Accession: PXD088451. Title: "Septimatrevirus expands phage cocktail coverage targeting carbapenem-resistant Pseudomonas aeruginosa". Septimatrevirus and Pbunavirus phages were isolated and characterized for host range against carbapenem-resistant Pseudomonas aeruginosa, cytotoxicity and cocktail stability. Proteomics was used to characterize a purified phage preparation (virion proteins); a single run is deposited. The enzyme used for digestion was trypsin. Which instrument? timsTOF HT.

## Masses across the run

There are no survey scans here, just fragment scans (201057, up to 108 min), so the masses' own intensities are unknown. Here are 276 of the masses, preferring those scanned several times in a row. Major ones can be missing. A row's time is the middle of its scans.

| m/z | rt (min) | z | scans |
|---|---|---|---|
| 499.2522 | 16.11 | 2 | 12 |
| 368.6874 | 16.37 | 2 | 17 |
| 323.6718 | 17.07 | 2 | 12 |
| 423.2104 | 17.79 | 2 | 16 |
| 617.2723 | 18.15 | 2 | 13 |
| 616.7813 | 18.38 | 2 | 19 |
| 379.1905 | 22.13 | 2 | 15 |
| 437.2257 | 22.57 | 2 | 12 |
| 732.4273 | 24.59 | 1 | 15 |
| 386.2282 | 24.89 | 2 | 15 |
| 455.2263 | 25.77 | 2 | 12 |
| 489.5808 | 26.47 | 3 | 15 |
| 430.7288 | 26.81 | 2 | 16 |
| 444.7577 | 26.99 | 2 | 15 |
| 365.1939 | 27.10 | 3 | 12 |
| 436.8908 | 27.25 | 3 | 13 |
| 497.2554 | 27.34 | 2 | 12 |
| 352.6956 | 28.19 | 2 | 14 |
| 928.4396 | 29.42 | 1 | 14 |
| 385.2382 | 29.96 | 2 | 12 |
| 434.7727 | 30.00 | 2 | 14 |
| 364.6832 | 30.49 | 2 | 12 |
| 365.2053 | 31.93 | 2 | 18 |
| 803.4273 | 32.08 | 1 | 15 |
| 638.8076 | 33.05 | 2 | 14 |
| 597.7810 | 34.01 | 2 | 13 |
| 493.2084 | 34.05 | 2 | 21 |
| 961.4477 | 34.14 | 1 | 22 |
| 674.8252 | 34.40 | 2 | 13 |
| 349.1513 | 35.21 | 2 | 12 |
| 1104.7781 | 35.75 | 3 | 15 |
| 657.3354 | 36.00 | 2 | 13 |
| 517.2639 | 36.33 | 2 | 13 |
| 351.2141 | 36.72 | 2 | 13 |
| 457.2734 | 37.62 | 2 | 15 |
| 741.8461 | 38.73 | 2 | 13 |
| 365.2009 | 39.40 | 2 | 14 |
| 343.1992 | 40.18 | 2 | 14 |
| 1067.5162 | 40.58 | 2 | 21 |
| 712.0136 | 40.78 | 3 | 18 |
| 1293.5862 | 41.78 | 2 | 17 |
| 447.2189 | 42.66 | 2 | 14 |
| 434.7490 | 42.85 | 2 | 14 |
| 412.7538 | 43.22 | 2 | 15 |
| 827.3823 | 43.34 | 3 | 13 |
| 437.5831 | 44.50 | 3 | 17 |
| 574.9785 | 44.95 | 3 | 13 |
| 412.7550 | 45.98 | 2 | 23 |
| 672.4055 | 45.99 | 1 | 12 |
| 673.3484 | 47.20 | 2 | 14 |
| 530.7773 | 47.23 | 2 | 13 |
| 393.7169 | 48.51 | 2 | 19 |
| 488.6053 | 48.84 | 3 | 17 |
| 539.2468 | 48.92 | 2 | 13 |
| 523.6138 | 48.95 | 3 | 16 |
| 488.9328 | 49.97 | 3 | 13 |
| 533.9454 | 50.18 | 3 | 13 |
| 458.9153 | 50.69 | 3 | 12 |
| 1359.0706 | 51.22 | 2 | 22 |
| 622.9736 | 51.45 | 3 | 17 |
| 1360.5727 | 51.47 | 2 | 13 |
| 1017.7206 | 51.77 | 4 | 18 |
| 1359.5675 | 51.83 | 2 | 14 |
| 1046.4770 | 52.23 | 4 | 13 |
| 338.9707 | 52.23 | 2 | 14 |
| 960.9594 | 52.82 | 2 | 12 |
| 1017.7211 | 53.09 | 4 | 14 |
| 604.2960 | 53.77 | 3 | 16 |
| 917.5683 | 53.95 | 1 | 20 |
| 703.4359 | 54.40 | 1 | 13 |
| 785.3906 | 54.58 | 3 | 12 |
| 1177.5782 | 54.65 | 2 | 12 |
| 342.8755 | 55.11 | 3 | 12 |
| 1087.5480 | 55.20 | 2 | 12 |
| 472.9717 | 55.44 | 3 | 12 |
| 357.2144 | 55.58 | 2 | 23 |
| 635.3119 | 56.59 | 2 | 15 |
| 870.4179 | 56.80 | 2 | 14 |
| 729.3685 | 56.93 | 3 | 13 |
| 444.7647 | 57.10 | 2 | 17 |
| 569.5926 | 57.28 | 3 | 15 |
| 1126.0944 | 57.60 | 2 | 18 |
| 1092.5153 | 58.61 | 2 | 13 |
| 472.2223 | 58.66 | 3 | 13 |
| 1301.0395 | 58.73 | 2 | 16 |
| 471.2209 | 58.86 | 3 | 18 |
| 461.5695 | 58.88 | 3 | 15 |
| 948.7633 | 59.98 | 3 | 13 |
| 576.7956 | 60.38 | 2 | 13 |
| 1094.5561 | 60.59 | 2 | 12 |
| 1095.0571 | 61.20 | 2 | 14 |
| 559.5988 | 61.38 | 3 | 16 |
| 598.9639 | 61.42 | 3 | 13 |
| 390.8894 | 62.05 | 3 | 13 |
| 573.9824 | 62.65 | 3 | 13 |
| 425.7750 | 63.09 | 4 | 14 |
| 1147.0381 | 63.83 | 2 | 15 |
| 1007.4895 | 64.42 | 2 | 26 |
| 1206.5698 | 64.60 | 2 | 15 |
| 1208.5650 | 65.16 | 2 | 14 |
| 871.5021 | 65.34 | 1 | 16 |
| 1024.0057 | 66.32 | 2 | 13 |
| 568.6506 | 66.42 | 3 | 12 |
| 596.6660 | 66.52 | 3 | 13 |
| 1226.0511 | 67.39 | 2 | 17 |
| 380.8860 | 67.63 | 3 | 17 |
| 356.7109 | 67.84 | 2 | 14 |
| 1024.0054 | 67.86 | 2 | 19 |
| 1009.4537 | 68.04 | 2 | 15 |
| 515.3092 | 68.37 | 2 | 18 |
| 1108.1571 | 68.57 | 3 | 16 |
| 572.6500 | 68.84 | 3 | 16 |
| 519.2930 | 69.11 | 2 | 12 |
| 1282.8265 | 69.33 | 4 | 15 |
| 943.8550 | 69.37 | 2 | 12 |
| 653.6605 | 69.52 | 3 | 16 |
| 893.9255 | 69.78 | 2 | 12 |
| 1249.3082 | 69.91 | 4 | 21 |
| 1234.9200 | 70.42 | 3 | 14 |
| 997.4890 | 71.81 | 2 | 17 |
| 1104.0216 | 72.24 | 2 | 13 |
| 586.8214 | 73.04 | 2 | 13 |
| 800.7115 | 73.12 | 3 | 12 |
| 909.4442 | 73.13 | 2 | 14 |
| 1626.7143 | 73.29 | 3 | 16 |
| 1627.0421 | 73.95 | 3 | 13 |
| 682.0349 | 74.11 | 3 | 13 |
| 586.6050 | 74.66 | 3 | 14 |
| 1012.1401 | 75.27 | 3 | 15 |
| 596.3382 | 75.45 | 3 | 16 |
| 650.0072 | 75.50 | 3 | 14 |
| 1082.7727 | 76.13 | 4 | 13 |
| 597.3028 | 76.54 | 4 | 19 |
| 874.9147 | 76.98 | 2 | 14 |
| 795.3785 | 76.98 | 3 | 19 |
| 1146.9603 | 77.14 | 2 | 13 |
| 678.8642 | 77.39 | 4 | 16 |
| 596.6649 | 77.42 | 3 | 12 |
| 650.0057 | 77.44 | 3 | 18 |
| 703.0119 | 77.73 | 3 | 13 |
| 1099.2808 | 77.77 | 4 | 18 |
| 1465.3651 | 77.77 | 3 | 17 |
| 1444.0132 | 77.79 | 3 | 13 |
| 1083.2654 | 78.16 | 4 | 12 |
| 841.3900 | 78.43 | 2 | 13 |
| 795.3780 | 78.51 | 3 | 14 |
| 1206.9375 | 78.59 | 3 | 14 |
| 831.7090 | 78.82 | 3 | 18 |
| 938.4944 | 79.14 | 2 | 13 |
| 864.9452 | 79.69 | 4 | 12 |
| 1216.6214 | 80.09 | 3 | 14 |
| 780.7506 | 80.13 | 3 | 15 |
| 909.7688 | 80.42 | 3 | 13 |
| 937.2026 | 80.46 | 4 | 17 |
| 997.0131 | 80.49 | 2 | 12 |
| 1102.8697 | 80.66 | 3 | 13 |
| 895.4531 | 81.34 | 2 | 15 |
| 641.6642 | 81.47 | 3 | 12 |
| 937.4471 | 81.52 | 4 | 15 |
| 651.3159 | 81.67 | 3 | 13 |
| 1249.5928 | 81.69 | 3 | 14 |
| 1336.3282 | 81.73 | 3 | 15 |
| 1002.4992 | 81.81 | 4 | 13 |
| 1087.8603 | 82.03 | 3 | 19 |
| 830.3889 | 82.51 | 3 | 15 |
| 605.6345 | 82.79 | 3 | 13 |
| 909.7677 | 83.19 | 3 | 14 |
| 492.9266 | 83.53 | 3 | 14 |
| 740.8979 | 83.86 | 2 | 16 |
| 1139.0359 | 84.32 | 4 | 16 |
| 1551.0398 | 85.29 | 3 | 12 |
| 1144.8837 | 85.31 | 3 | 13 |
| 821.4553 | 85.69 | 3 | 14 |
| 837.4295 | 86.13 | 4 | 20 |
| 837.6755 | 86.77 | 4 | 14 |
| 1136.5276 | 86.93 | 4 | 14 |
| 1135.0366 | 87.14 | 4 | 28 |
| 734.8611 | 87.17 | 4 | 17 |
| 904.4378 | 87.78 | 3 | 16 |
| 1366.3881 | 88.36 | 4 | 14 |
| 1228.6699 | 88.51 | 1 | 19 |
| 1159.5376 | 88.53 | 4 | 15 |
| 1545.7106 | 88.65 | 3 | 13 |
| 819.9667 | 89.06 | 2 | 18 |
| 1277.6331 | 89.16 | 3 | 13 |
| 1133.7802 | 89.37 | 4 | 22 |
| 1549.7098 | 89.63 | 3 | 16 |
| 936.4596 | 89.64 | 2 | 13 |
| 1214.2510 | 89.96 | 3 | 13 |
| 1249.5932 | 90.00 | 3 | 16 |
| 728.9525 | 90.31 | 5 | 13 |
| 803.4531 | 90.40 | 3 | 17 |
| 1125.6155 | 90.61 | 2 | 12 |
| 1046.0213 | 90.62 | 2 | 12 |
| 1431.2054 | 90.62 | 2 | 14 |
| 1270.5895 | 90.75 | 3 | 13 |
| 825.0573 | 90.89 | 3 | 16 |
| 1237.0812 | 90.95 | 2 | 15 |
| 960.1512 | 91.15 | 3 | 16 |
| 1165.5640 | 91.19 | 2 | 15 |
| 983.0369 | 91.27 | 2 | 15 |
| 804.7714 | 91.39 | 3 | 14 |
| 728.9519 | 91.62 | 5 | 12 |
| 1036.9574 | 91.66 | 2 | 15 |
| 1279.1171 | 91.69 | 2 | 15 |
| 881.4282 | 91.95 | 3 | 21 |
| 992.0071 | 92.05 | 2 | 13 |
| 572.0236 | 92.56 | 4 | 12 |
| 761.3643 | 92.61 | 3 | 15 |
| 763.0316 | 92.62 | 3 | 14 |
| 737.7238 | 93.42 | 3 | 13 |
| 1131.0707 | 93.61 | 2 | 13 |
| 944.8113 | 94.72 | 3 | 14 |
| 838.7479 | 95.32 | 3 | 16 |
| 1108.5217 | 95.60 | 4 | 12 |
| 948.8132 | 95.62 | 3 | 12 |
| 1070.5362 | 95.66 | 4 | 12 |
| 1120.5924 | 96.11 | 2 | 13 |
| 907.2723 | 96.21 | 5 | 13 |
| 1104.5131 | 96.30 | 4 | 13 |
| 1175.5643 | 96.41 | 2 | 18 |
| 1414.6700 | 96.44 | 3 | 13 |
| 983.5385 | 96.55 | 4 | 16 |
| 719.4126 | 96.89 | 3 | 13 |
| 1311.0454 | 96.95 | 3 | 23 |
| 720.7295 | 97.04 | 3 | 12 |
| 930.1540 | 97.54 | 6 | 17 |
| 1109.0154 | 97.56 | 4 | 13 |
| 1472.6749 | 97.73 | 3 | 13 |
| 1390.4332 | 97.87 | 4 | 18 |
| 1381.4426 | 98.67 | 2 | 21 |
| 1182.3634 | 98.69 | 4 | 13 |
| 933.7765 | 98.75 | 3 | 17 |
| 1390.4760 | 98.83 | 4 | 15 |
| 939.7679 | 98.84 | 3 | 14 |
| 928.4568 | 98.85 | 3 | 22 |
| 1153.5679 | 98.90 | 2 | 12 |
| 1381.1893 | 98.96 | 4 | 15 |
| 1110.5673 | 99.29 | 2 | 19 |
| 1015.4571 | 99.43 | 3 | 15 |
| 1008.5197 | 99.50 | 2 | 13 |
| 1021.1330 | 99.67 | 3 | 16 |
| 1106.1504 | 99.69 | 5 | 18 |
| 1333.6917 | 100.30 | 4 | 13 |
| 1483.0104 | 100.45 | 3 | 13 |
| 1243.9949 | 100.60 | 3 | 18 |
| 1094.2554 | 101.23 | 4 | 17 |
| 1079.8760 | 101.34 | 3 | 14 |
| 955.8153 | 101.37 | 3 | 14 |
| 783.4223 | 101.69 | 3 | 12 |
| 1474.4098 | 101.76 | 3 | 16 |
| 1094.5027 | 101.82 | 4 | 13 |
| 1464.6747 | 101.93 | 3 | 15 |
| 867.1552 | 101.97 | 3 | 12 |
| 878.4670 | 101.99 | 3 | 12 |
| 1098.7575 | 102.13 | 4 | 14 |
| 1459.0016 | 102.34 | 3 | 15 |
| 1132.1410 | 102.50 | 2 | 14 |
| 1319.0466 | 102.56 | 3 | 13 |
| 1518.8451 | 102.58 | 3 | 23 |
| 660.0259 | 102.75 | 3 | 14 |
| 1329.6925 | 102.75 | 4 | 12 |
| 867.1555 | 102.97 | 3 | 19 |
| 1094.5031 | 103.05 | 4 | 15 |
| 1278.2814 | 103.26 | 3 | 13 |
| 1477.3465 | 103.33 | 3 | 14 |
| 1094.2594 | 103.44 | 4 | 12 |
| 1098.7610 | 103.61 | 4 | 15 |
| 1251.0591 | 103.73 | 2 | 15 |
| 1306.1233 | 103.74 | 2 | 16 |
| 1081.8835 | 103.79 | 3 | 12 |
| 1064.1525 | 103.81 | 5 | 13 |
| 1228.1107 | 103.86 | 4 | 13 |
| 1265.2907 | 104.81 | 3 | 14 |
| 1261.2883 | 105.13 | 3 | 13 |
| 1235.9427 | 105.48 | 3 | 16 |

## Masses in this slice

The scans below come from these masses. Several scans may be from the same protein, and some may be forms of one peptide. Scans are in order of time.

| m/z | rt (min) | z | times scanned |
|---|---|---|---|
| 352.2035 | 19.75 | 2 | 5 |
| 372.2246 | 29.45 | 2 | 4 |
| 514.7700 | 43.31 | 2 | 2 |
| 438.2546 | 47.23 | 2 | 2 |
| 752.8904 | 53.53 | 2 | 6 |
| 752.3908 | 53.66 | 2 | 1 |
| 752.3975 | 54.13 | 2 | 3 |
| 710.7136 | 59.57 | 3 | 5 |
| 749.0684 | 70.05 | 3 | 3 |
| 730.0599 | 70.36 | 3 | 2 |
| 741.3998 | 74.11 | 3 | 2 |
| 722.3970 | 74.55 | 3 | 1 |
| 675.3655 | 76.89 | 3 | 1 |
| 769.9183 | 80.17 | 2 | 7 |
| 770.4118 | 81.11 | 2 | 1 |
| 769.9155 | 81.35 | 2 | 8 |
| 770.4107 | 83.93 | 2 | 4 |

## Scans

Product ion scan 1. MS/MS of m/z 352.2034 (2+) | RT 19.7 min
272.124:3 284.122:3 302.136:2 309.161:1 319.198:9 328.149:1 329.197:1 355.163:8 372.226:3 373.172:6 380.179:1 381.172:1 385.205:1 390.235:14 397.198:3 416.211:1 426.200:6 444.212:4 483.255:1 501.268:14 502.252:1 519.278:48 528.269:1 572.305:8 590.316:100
Best match: LAEATAK, probability 0.90
Assigned peaks: internal AEA 272.124, internal EAT-H2O 284.122, internal EAT 302.136, y3 319.198, y4-H2O 372.226, internal AEAT 373.172, b4 385.205, y4 390.235, y5-H2O 501.268, y5-NH3 502.252, y5 519.278, y6-H2O 572.305, y6 590.316

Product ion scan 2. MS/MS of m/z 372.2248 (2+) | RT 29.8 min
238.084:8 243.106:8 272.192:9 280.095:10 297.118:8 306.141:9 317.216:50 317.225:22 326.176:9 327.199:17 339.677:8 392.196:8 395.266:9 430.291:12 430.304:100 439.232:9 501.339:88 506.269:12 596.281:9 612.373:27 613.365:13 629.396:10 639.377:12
Best match: NQAILGK, probability 0.98
Assigned peaks: b2 243.106, b3-NH3 297.118, y3 317.216, y4 430.304, y5 501.339, y6-NH3 612.373, y6 629.396

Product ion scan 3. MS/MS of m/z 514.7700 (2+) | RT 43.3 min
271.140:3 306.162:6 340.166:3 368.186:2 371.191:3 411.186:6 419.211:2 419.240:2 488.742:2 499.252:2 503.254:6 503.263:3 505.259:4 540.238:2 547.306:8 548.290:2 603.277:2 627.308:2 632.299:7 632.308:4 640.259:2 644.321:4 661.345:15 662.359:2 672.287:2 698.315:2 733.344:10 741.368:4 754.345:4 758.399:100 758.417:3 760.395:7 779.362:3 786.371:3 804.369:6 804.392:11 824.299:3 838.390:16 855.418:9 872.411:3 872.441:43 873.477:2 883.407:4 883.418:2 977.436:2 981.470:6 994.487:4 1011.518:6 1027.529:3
Best match: GVNPNQIMR, probability 0.99
Assigned peaks: b3 271.140, y2 306.162, b4 368.186, y6-NH3++ 371.191, y3 419.240, y4 547.306, y5-NH3 644.321, y5 661.345, y6-NH3 741.368, y6 758.399, y7-NH3 855.418, y7 872.441

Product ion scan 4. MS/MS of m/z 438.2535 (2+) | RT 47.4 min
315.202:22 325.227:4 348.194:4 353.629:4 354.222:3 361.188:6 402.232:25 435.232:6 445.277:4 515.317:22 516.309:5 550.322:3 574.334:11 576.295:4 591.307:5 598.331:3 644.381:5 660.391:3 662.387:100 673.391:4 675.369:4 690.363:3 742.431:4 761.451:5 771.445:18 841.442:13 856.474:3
Best match: NVFLSPAK, probability 0.99
Assigned peaks: y3 315.202, b3 361.188, y4 402.232, y5 515.317, y6-H2O 644.381, y6 662.387, y7 761.451

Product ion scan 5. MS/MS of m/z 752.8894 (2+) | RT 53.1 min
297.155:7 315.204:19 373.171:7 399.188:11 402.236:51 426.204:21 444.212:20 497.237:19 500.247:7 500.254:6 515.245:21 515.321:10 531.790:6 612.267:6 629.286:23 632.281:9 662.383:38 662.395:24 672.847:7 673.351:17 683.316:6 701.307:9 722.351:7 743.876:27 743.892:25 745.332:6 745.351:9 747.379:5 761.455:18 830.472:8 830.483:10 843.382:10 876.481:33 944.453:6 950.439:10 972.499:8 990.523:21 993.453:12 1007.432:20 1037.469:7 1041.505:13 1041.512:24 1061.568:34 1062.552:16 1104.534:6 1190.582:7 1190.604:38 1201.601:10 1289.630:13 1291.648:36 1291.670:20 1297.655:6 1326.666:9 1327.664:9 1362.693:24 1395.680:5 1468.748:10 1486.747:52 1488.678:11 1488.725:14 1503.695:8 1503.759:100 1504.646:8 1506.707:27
Compared with scan 4, the neutral mass is about 629.27 Da heavier. The peaks in common include that scan's y3, y4, y5, y6 and y7.
Best match: AAATEANN(+0.98)VFLSPAK, probability 0.99
Assigned peaks: b4-H2O 297.155, y3 315.204, internal AATE 373.171, y4 402.236, b5-H2O 426.204, b5 444.212, b6-H2O 497.237, b6 515.245, y5 515.321, b7-NH3 612.267, b7 629.286, y6 662.383, y13-H2O++ 672.847, p-H2O++ 743.876, y7 761.455, b9 843.382, y8 876.481, y9-H2O 972.499, y9 990.523, y10 1061.568, b12 1190.582, y11 1190.604, y12 1291.648, y13 1362.693

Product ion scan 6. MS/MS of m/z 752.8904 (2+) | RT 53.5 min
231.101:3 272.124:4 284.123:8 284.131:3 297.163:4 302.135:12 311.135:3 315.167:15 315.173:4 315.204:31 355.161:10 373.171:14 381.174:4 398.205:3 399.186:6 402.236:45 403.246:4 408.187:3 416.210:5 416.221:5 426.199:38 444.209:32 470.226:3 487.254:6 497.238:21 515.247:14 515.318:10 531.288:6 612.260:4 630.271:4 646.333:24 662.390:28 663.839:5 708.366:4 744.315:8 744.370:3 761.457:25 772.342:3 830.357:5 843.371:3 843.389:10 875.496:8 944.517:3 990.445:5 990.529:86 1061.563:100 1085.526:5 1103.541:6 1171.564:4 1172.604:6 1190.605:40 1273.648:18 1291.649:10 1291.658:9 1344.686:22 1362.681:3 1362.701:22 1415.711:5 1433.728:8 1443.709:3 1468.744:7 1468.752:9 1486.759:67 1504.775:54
The same precursor as scan 5 and at about the same time. A modification may sit on another residue here, which would move the fragments between the two sites. Shared peaks include scan 5's y5, y6, y7, y9, y10, y11, y12 and y13.
Best match: AAATEAN(+0.98)NVFLSPAK, probability 0.99
Assigned peaks: internal ATE-H2O 284.123, internal ATE 302.135, b4 315.167, y3 315.204, internal AATE 373.171, y4 402.236, b5-H2O 426.199, b5 444.209, y9-NH3++ 487.254, b6-H2O 497.238, b6 515.247, y5 515.318, y10++ 531.288, b7-H2O 612.260, b7 630.271, y12++ 646.333, y6 662.390, y14-H2O++ 708.366, b8 744.315, p-NH3++ 744.370, y7 761.457, b9 843.389, y8 875.496, b10 990.445, y9 990.529, y10 1061.563, b11-H2O 1085.526, b11 1103.541, y11-H2O 1172.604, y11 1190.605, y12-H2O 1273.648, y12 1291.649, y13-H2O 1344.686, y13 1362.681, y14-H2O 1415.711, y14 1433.728, p 1504.775

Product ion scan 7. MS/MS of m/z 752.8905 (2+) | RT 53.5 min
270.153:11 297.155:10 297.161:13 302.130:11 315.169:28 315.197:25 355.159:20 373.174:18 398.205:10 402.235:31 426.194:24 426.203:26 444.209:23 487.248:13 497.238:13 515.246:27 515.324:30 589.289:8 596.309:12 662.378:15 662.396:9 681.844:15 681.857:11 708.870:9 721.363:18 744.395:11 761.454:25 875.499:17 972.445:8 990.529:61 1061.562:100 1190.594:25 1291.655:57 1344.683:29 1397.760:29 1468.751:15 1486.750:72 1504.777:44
The same precursor as scan 6 and at about the same time. The peaks in common include that scan's y5, y6, y7, y8, y9, y10, y11 and y12.
Best match: AAATEAN(+0.98)NVFLSPAK, probability 0.90 / AAATEANN(+0.98)VFLSPAK, probability 0.05
The doubt is over which residue is modified.
Assigned peaks under the best match: b4-H2O 297.155, b4 315.169, y3 315.197, internal AATE 373.174, y4 402.235, b5-H2O 426.203, b5 444.209, y9-NH3++ 487.248, b6-H2O 497.238, b6 515.246, y5 515.324, y6 662.396, y13++ 681.844, y7 761.454, y8 875.499, b10-H2O 972.445, y9 990.529, y10 1061.562, y11 1190.594, y12 1291.655, y13-H2O 1344.683

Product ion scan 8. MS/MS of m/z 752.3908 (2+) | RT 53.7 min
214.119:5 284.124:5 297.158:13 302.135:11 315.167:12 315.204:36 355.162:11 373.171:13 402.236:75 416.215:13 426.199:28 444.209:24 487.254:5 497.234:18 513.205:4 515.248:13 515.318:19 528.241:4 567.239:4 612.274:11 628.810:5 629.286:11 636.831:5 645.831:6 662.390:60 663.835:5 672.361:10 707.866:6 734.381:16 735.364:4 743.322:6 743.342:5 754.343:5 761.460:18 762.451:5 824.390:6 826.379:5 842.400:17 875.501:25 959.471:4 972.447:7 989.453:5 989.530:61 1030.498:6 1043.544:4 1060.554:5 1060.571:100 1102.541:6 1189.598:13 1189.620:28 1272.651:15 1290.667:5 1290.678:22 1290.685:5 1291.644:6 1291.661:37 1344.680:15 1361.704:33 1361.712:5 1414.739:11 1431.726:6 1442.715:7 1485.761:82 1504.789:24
Against scan 5, the neutral mass is about 1.00 Da lighter. Recurring here: scan 5's b5, b6, b7, y3, y4, y5, y6 and y7. Shifted by that mass: scan 5's b9 to 842.400, b12 to 1189.598, y8 to 875.501, y9 to 989.530, y10 to 1060.571.
Best match: AAATEANNVFLSPAK, probability 0.90
Assigned peaks: b3 214.119, internal ATE-H2O 284.124, b4-H2O 297.158, internal ATE 302.135, b4 315.167, y3 315.204, internal AATE 373.171, y4 402.236, a5 416.215, b5-H2O 426.199, b5 444.209, a6 487.254, b6-H2O 497.234, b6 515.248, y5 515.318, b7-NH3 612.274, b7 629.286, y12-H2O++ 636.831, y12++ 645.831, y6 662.390, y13-H2O++ 672.361, y14-H2O++ 707.866, b8 743.322, y7 761.460, b9-H2O 824.390, b9 842.400, y8 875.501, b10-NH3 972.447, b10 989.453, y9 989.530, y10-NH3 1043.544, y10 1060.571, b11 1102.541, b12 1189.598, y11 1189.620, y12-H2O 1272.651, y12 1290.667, y13-NH3 1344.680, y13 1361.704, y14-H2O 1414.739

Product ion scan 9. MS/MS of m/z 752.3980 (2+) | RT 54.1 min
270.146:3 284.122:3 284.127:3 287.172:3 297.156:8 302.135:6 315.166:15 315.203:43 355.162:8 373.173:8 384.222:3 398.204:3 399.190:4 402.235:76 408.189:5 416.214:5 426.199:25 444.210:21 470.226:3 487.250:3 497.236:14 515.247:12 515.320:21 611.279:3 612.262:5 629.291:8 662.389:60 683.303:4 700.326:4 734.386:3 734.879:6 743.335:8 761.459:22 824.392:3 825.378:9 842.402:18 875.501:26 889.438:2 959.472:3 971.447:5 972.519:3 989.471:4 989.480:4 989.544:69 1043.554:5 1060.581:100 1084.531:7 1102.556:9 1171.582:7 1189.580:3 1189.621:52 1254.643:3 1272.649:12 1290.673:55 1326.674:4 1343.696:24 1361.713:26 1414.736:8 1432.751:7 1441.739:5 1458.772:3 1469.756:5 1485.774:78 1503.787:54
The same precursor as scan 8 and at about the same time. Recurring here: scan 8's y6, y7, y8, y9, y10, y11, y12 and y13.
Best match: AAATEANNVFLSPAK, probability 0.99
Assigned peaks: internal ATE-H2O 284.127, a4 287.172, b4-H2O 297.156, internal ATE 302.135, b4 315.166, y3 315.203, internal AATE 373.173, y4-H2O 384.222, y4 402.235, a5 416.214, b5-H2O 426.199, b5 444.210, a6 487.250, b6-H2O 497.236, b6 515.247, y5 515.320, b7-H2O 611.279, b7-NH3 612.262, b7 629.291, y6 662.389, b8 743.335, y7 761.459, b9-H2O 824.392, b9-NH3 825.378, b9 842.402, y8 875.501, y9-NH3 972.519, b10 989.471, y9 989.544, y10-NH3 1043.554, y10 1060.581, b11 1102.556, b12-H2O 1171.582, b12 1189.580, y11 1189.621, y12 1290.673, y13-H2O 1343.696, y13 1361.713, y14-H2O 1414.736, y14 1432.751, p 1503.787

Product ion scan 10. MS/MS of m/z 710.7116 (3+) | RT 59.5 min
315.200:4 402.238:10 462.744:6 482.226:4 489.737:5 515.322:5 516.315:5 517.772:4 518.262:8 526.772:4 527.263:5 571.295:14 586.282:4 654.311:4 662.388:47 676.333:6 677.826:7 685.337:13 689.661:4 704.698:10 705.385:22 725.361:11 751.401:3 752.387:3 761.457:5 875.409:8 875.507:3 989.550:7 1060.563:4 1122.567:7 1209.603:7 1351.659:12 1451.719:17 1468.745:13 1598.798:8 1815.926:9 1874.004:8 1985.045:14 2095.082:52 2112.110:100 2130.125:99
Against scan 9, this peptide measures about 626.33 Da heavier. The peaks in common include that scan's y3, y4, y5, y6, y7, y8, y9 and y10. Shifted by that mass: that scan's b9 to 1468.745 (b14 here), b12 to 1815.926 (b17 here).
Best match: QQEIKAAATEANNVFLSPAK, probability 0.99
Assigned peaks: y3 315.200, y4 402.238, b9-NH3++ 462.744, b4-NH3 482.226, y5 515.322, b10-H2O++ 526.772, b10-NH3++ 527.263, b11++ 571.295, y6 662.388, b13-H2O++ 676.333, b13++ 685.337, p-H2O+++ 704.698, b7-H2O 751.401, y15++ 752.387, y7 761.457, y8 875.507, y9 989.550, y10 1060.563, b13-H2O 1351.659, b14-NH3 1451.719, b14 1468.745, b15-NH3 1598.798, b17 1815.926, y18 1874.004, y19-NH3 1985.045, p 2130.125

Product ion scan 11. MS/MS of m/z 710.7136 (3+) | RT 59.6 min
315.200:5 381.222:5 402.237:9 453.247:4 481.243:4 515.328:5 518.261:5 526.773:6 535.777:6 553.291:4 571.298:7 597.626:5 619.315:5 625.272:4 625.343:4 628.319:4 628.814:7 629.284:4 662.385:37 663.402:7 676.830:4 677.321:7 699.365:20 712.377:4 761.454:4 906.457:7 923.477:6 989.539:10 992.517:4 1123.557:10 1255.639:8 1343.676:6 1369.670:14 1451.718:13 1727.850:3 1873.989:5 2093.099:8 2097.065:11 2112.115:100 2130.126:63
The same precursor as scan 10 and at about the same time. Recurring here: that scan's b11++, y3, y4, y5, y6, y7, y9 and y18.
Best match: QQEIKAAATEANNVFLSPAK, probability 0.99
Assigned peaks: y3 315.200, y4 402.237, b4-H2O 481.243, y5 515.328, b10-H2O++ 526.773, b10++ 535.777, b11++ 571.298, b12-H2O++ 619.315, y18+++ 625.343, b12++ 628.319, y6 662.385, b13-NH3++ 676.830, y7 761.454, b9-H2O 923.477, y9 989.539, b19++ 992.517, b11-H2O 1123.557, b12 1255.639, y13-H2O 1343.676, b13 1369.670, b14-NH3 1451.718, y18 1873.989, p 2130.126

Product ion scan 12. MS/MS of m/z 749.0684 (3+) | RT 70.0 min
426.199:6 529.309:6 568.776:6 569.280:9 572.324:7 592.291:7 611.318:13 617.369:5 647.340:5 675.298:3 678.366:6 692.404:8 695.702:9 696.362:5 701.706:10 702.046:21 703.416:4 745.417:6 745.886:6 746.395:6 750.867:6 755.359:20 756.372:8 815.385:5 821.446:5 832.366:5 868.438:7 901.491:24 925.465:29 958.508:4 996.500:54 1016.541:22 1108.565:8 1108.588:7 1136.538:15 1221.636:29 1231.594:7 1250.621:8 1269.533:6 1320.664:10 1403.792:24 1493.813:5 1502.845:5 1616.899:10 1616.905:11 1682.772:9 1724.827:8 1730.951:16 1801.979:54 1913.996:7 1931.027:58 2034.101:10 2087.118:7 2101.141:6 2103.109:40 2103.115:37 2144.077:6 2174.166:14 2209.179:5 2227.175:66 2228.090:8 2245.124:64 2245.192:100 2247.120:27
Best match: AAATEANNVFLSPAK(+57.02)LAEATAK, probability 0.25 / AAATEANNVFLSPAKLAE(+57.02)ATAK, probability 0.25 / AAATEANNVFLSPAKLAEATAK(+57.02), probability 0.20
The doubt is over which residue is modified.
Assigned peaks under the best match: b5-H2O 426.199, y11++ 572.324, y20+++ 701.706, y20+++ isotope 702.046, y17++ 901.491, y19++ 1016.541, y13 1403.792, y14 1502.845, y15 1616.899, y16 1730.951, y17 1801.979, y18-NH3 1913.996, y18 1931.027, y20 2103.109, y21 2174.166, p 2245.192

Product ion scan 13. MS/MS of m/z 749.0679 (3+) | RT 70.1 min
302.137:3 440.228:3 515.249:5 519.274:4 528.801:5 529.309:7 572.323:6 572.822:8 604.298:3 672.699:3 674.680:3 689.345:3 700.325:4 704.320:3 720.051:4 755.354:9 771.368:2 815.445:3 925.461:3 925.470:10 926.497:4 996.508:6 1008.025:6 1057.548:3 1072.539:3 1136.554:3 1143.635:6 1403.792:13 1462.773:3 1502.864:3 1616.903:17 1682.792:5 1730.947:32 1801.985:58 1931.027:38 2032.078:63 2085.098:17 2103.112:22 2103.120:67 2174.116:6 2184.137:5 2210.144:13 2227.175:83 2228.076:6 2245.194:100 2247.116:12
Compared with scan 9, the neutral mass is about 741.40 Da heavier. Recurring here: that scan's b6. Moved by the same mass: that scan's y4 to 1143.635 (y11 here), y6 to 1403.792 (y13 here), y7 to 1502.864 (y14 here), y8 to 1616.903 (y15 here), y9 to 1730.947 (y16 here).
Best match: AAATEANNVFLSPAK(+57.02)LAEATAK, probability 0.65
Assigned peaks: internal ATE 302.137, b6 515.249, y5 519.274, y11++ 572.323, y11++ isotope 572.822, y19-NH3++ 1008.025, y11 1143.635, y13 1403.792, y14 1502.864, y15 1616.903, y16 1730.947, y17 1801.985, y18 1931.027, y19 2032.078, y20-H2O 2085.098, y20 2103.112, p 2245.194

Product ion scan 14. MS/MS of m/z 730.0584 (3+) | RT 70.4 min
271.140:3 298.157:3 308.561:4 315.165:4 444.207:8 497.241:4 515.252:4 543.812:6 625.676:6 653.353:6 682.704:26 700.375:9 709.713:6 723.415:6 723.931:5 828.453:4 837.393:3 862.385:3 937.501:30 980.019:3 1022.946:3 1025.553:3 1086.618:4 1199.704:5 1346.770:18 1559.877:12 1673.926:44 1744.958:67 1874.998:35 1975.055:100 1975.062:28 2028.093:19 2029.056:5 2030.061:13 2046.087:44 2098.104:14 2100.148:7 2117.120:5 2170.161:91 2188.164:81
Relative to scan 9, the neutral mass is about 684.37 Da heavier. The peaks in common include that scan's b4, b5 and b6. Moved by the same mass: that scan's y4 to 1086.618 (y11 here), y5 to 1199.704 (y12 here), y6 to 1346.770 (y13 here), y8 to 1559.877 (y15 here), y9 to 1673.926 (y16 here).
Best match: AAATEANNVFLSPAKLAEATAK, probability 0.99
Assigned peaks: b4 315.165, b5 444.207, b6-H2O 497.241, b6 515.252, y11++ 543.812, y20+++ 682.704, y14++ 723.415, y16-H2O++ 828.453, y18++ 937.501, y11 1086.618, y12 1199.704, y13 1346.770, y15 1559.877, y16 1673.926, y17 1744.958, y19 1975.055, y20-H2O 2028.093, y20-NH3 2029.056, y20 2046.087, y21 2117.120, p 2188.164

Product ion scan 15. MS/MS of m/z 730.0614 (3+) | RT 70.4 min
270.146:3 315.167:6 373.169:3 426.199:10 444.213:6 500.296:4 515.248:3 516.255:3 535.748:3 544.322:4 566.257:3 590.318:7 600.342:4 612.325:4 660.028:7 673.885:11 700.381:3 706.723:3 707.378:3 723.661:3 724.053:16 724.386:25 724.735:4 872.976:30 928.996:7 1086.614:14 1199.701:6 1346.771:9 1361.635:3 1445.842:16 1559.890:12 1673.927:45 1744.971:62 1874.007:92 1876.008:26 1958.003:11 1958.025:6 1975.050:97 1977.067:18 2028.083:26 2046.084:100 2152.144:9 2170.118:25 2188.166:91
Same precursor as scan 14 and at about the same time. The peaks in common include that scan's y11, y12, y13, y15, y16, y17, y19 and y20.
Best match: AAATEANNVFLSPAKLAEATAK, probability 0.99
Assigned peaks: b4 315.167, b5-H2O 426.199, b5 444.213, y10++ 500.296, b6 515.248, y6 590.318, y13++ 673.885, p-H2O+++ 724.053, p-NH3+++ 724.386, y17++ 872.976, y18-NH3++ 928.996, y11 1086.614, y12 1199.701, y13 1346.771, y14 1445.842, y15 1559.890, y16 1673.927, y17 1744.971, y18 1874.007, y19-NH3 1958.025, y19 1975.050, y20-H2O 2028.083, y20 2046.084, p 2188.166

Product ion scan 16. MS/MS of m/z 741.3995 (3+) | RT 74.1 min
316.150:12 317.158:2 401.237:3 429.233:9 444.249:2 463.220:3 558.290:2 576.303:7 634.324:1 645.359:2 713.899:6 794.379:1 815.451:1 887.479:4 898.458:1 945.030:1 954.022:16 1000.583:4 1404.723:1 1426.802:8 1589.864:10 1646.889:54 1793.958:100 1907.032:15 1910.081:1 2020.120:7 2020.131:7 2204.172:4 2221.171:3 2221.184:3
Best match: SDLLFGYNQAILGK(+57.02)QQEIK, probability 0.70
Assigned peaks: b3 316.150, a4 401.237, b4 429.233, y7++ 444.249, b5-H2O 558.290, b5 576.303, y5 645.359, y12++ 713.899, y7 887.479, y16-H2O++ 945.030, y16++ 954.022, y8 1000.583, y12 1426.802, y13 1589.864, y14 1646.889, y15 1793.958, y16 1907.032, y17 2020.120

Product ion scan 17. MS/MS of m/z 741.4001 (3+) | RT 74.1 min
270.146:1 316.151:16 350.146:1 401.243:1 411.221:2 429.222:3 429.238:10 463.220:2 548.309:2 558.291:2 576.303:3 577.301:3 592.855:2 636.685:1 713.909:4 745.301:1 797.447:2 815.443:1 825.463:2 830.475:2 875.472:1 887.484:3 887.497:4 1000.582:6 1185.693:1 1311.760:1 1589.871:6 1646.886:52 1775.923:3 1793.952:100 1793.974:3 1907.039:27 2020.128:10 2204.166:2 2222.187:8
Best match: SDLLFGYNQAILGK(+57.02)QQEIK, probability 0.60 / SDLLFGYNQAILGKQQE(+57.02)IK, probability 0.05 / SDLLFGYNQAILGKQQEIK(+57.02), probability 0.05
The doubt is over which residue is modified.
Assigned peaks under the best match: b3 316.151, a4 401.243, b4-H2O 411.221, b4 429.238, a5 548.309, b5-H2O 558.291, b5 576.303, y10++ 592.855, y12++ 713.909, y14-NH3++ 815.443, y6 830.475, y7 887.497, y8 1000.582, y13 1589.871, y14 1646.886, y15 1793.952, y16 1907.039, y17 2020.128, p 2222.187

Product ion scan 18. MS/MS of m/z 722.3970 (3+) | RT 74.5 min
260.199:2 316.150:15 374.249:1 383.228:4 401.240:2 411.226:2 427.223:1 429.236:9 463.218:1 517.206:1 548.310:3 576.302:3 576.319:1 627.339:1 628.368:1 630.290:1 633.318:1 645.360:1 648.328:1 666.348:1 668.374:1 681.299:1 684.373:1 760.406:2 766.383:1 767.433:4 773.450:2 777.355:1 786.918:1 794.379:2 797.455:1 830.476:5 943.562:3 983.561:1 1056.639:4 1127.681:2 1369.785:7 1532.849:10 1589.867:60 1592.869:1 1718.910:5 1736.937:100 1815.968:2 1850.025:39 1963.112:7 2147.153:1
Best match: SDLLFGYNQAILGKQQEIK, probability 0.99
Assigned peaks: y2 260.199, b3 316.150, a4 401.240, b4-H2O 411.226, b4 429.236, a5 548.310, b5 576.302, y5-H2O 627.339, y11++ 628.368, b6 633.318, y5 645.360, y6 773.450, y14-NH3++ 786.918, y7 830.476, y8 943.562, y9 1056.639, y10 1127.681, y12 1369.785, y13 1532.849, y14 1589.867, y15-H2O 1718.910, y15 1736.937, y16 1850.025, y17 1963.112

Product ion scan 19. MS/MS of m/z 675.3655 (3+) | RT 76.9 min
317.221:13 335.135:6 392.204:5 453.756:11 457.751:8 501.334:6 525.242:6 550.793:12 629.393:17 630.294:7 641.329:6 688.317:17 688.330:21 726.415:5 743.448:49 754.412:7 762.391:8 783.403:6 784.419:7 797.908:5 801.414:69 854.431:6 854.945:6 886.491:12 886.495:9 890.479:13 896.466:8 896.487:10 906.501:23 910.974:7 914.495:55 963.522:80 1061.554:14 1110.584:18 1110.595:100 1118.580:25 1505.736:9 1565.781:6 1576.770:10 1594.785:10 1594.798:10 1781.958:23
Compared with scan 2, the neutral mass is about 1280.64 Da heavier. Recurring here: scan 2's y3, y5 and y6.
Best match: EISRSDLLFGYNQAILGK, probability 0.99
Assigned peaks: y3 317.221, internal GYN 335.135, b7-H2O++ 392.204, y8++ 453.756, b8++ 457.751, y5 501.334, b10-H2O++ 550.793, y6 629.393, b11++ 641.329, b6 688.330, y7-NH3 726.415, y7 743.448, b13++ 762.391, b7-H2O 783.403, b14++ 797.908, b7 801.414, b15++ 854.431, a8 886.495, b8-H2O 896.487, y8 906.501, b16++ 910.974, b8 914.495, y9 963.522, b9 1061.554, y10 1110.595, b10 1118.580, b13-H2O 1505.736, b14-H2O 1576.770, b14 1594.785, y16 1781.958

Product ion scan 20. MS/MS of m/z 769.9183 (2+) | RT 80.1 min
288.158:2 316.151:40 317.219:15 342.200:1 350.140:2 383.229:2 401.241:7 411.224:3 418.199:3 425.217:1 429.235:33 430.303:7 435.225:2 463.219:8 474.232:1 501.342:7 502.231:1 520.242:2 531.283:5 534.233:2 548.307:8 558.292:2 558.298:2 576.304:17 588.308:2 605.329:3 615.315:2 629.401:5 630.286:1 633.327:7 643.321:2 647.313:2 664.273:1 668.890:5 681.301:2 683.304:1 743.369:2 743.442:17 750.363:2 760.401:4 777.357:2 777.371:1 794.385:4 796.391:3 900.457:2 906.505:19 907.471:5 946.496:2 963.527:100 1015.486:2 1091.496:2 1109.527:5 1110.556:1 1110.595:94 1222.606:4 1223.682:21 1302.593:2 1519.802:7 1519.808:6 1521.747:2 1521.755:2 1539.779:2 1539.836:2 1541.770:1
Compared with scan 19, this peptide measures about 485.25 Da lighter. The peaks in common include scan 19's y3, y5, y6, y7, y8, y9 and y10. Shifted by that mass: scan 19's b8 to 429.235 (b4 here), b9 to 576.304 (b5 here), b10 to 633.327 (b6 here), b14 to 1109.527 (b10 here).
Best match: SDLLFGYNQAILGK, probability 0.99
Assigned peaks: a3 288.158, b3 316.151, y3 317.219, internal DLL 342.200, a4 401.241, b4-H2O 411.224, b4 429.235, y4 430.303, y5 501.342, a5 548.307, b5-H2O 558.292, b5 576.304, a6 605.329, b6-H2O 615.315, y6 629.401, b6 633.327, y12++ 668.890, y7 743.442, b7 796.391, y8 906.505, y9-NH3 946.496, y9 963.527, b10 1109.527, y10 1110.595, b11 1222.606, y11 1223.682

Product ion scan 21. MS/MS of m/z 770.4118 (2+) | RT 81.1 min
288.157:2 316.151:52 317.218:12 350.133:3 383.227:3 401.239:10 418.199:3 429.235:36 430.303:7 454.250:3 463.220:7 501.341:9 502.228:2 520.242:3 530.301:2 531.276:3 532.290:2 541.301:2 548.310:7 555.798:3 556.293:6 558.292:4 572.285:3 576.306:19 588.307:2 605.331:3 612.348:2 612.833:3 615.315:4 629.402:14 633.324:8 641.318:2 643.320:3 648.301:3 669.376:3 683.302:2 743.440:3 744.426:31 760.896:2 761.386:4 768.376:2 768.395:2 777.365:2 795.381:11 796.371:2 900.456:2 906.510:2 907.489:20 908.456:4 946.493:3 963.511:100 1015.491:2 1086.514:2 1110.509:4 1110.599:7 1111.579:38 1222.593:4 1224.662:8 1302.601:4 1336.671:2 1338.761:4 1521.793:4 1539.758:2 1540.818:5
Relative to scan 20, the neutral mass is about 0.99 Da heavier. The peaks in common include scan 20's b3, b4, b5, b6, y3, y4, y5 and y6. Moved by the same mass: scan 20's b10 to 1110.509, y7 to 744.426, y8 to 907.489, y10 to 1111.579, y11 to 1224.662.
Best match: SDLLFGYN(+0.98)QAILGK, probability 0.98
Assigned peaks: a3 288.157, b3 316.151, y3 317.218, a4 401.239, b4 429.235, y4 430.303, y8++ 454.250, y5 501.341, a5 548.310, y10++ 556.293, b5-H2O 558.292, b5 576.306, a6 605.331, y11++ 612.833, b6-H2O 615.315, y6 629.402, b6 633.324, y12++ 669.376, y7 744.426, y8 907.489, b10 1110.509, y10 1111.579, y11 1224.662, b12 1336.671

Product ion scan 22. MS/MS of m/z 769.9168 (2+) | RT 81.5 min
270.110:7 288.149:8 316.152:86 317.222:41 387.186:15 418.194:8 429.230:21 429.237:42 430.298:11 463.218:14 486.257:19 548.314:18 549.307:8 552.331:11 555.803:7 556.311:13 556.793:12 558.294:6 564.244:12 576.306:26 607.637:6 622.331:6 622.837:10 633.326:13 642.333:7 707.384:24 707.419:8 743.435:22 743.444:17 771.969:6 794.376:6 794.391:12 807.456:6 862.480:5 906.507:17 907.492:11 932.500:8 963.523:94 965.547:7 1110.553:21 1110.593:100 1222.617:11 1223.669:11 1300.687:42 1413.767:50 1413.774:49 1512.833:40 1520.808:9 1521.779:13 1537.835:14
The same precursor as scan 20. Recurring here: scan 20's b11, y3, y4, y7, y8, y9, y10 and y11.
Best match: SDLLFGYNQAILGK, probability 0.99
Assigned peaks: b3 316.152, y3 317.222, b4 429.237, y4 430.298, a5 548.314, y10++ 555.803, b5-H2O 558.294, b5 576.306, b6 633.326, y7 743.444, y8 906.507, y9 963.523, y10 1110.593, b11 1222.617, y11 1223.669

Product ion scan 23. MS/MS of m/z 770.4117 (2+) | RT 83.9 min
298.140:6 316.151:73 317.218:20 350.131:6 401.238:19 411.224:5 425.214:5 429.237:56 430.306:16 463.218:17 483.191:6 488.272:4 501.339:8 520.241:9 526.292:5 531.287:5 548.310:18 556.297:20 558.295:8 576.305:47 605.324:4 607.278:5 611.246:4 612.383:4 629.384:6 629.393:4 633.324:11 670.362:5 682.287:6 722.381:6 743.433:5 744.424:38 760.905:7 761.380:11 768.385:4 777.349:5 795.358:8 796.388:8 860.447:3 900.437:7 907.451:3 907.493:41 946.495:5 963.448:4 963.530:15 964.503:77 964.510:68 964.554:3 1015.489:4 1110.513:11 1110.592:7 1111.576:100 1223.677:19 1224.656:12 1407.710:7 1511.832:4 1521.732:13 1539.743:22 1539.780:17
The same precursor as scan 21, but 3 min later. Shared peaks include scan 21's y4, y5, y6, y7, y8, y10, y10++ and y11.
Best match: SDLLFGYN(+0.98)QAILGK, probability 0.95
Assigned peaks: b3-H2O 298.140, b3 316.151, y3 317.218, a4 401.238, b4-H2O 411.224, b4 429.237, y4 430.306, internal FGYN(+0.98) 483.191, y5 501.339, a5 548.310, y10++ 556.297, b5-H2O 558.295, b5 576.305, y6 629.393, b6 633.324, y7 744.424, b7 796.388, y8 907.493, y9 964.510, b10 1110.513, y10 1111.576, y11 1224.656

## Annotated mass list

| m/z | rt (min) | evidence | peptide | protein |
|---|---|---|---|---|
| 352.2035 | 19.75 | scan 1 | LAEATAK | Internal (Core) protein (A0A6M4B765) |
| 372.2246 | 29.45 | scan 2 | NQAILGK | Internal (Core) protein (A0A6M4B765) |
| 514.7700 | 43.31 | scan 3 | GVNPNQIMR | Internal (Core) protein (A0A6M4B765) |
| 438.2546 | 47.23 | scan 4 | NVFLSPAK | Internal (Core) protein (A0A6M4B765) |
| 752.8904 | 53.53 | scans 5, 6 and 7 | AAATEAN(+0.98)NVFLSPAK | Internal (Core) protein (A0A6M4B765) |
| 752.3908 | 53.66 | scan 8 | AAATEANNVFLSPAK | Internal (Core) protein (A0A6M4B765) |
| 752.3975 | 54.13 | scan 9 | AAATEANNVFLSPAK | Internal (Core) protein (A0A6M4B765) |
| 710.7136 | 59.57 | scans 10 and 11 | QQEIKAAATEANNVFLSPAK | Internal (Core) protein (A0A6M4B765) |
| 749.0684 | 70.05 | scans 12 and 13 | AAATEANNVFLSPAK(+57.02)LAEATAK (uncertain) | Internal (Core) protein (A0A6M4B765), if the peptide is right |
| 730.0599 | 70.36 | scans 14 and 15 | AAATEANNVFLSPAKLAEATAK | Internal (Core) protein (A0A6M4B765) |
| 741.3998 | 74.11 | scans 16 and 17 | SDLLFGYNQAILGK(+57.02)QQEIK (uncertain) | Internal (Core) protein (A0A6M4B765), if the peptide is right |
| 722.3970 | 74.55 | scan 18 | SDLLFGYNQAILGKQQEIK | Internal (Core) protein (A0A6M4B765) |
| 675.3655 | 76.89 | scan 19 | EISRSDLLFGYNQAILGK | Internal (Core) protein (A0A6M4B765) |
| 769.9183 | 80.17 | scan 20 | SDLLFGYNQAILGK | Internal (Core) protein (A0A6M4B765) |
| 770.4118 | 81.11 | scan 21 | SDLLFGYN(+0.98)QAILGK | Internal (Core) protein (A0A6M4B765) |
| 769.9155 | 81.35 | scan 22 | SDLLFGYNQAILGK | Internal (Core) protein (A0A6M4B765) |
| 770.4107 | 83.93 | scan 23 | SDLLFGYN(+0.98)QAILGK | Internal (Core) protein (A0A6M4B765) |

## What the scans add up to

- Scans 1, 2, 3, 4, 5, 6, 7, 8, 9, 10, 11, 14, 15, 18, 19, 20, 21, 22 and 23: 10 peptides of Internal (Core) protein (A0A6M4B765, Pseudomonas phage Epa15). These scans cover residues 726-734 and 736-780 of its 858 residues. Scans 12, 13, 16 and 17 may belong here too.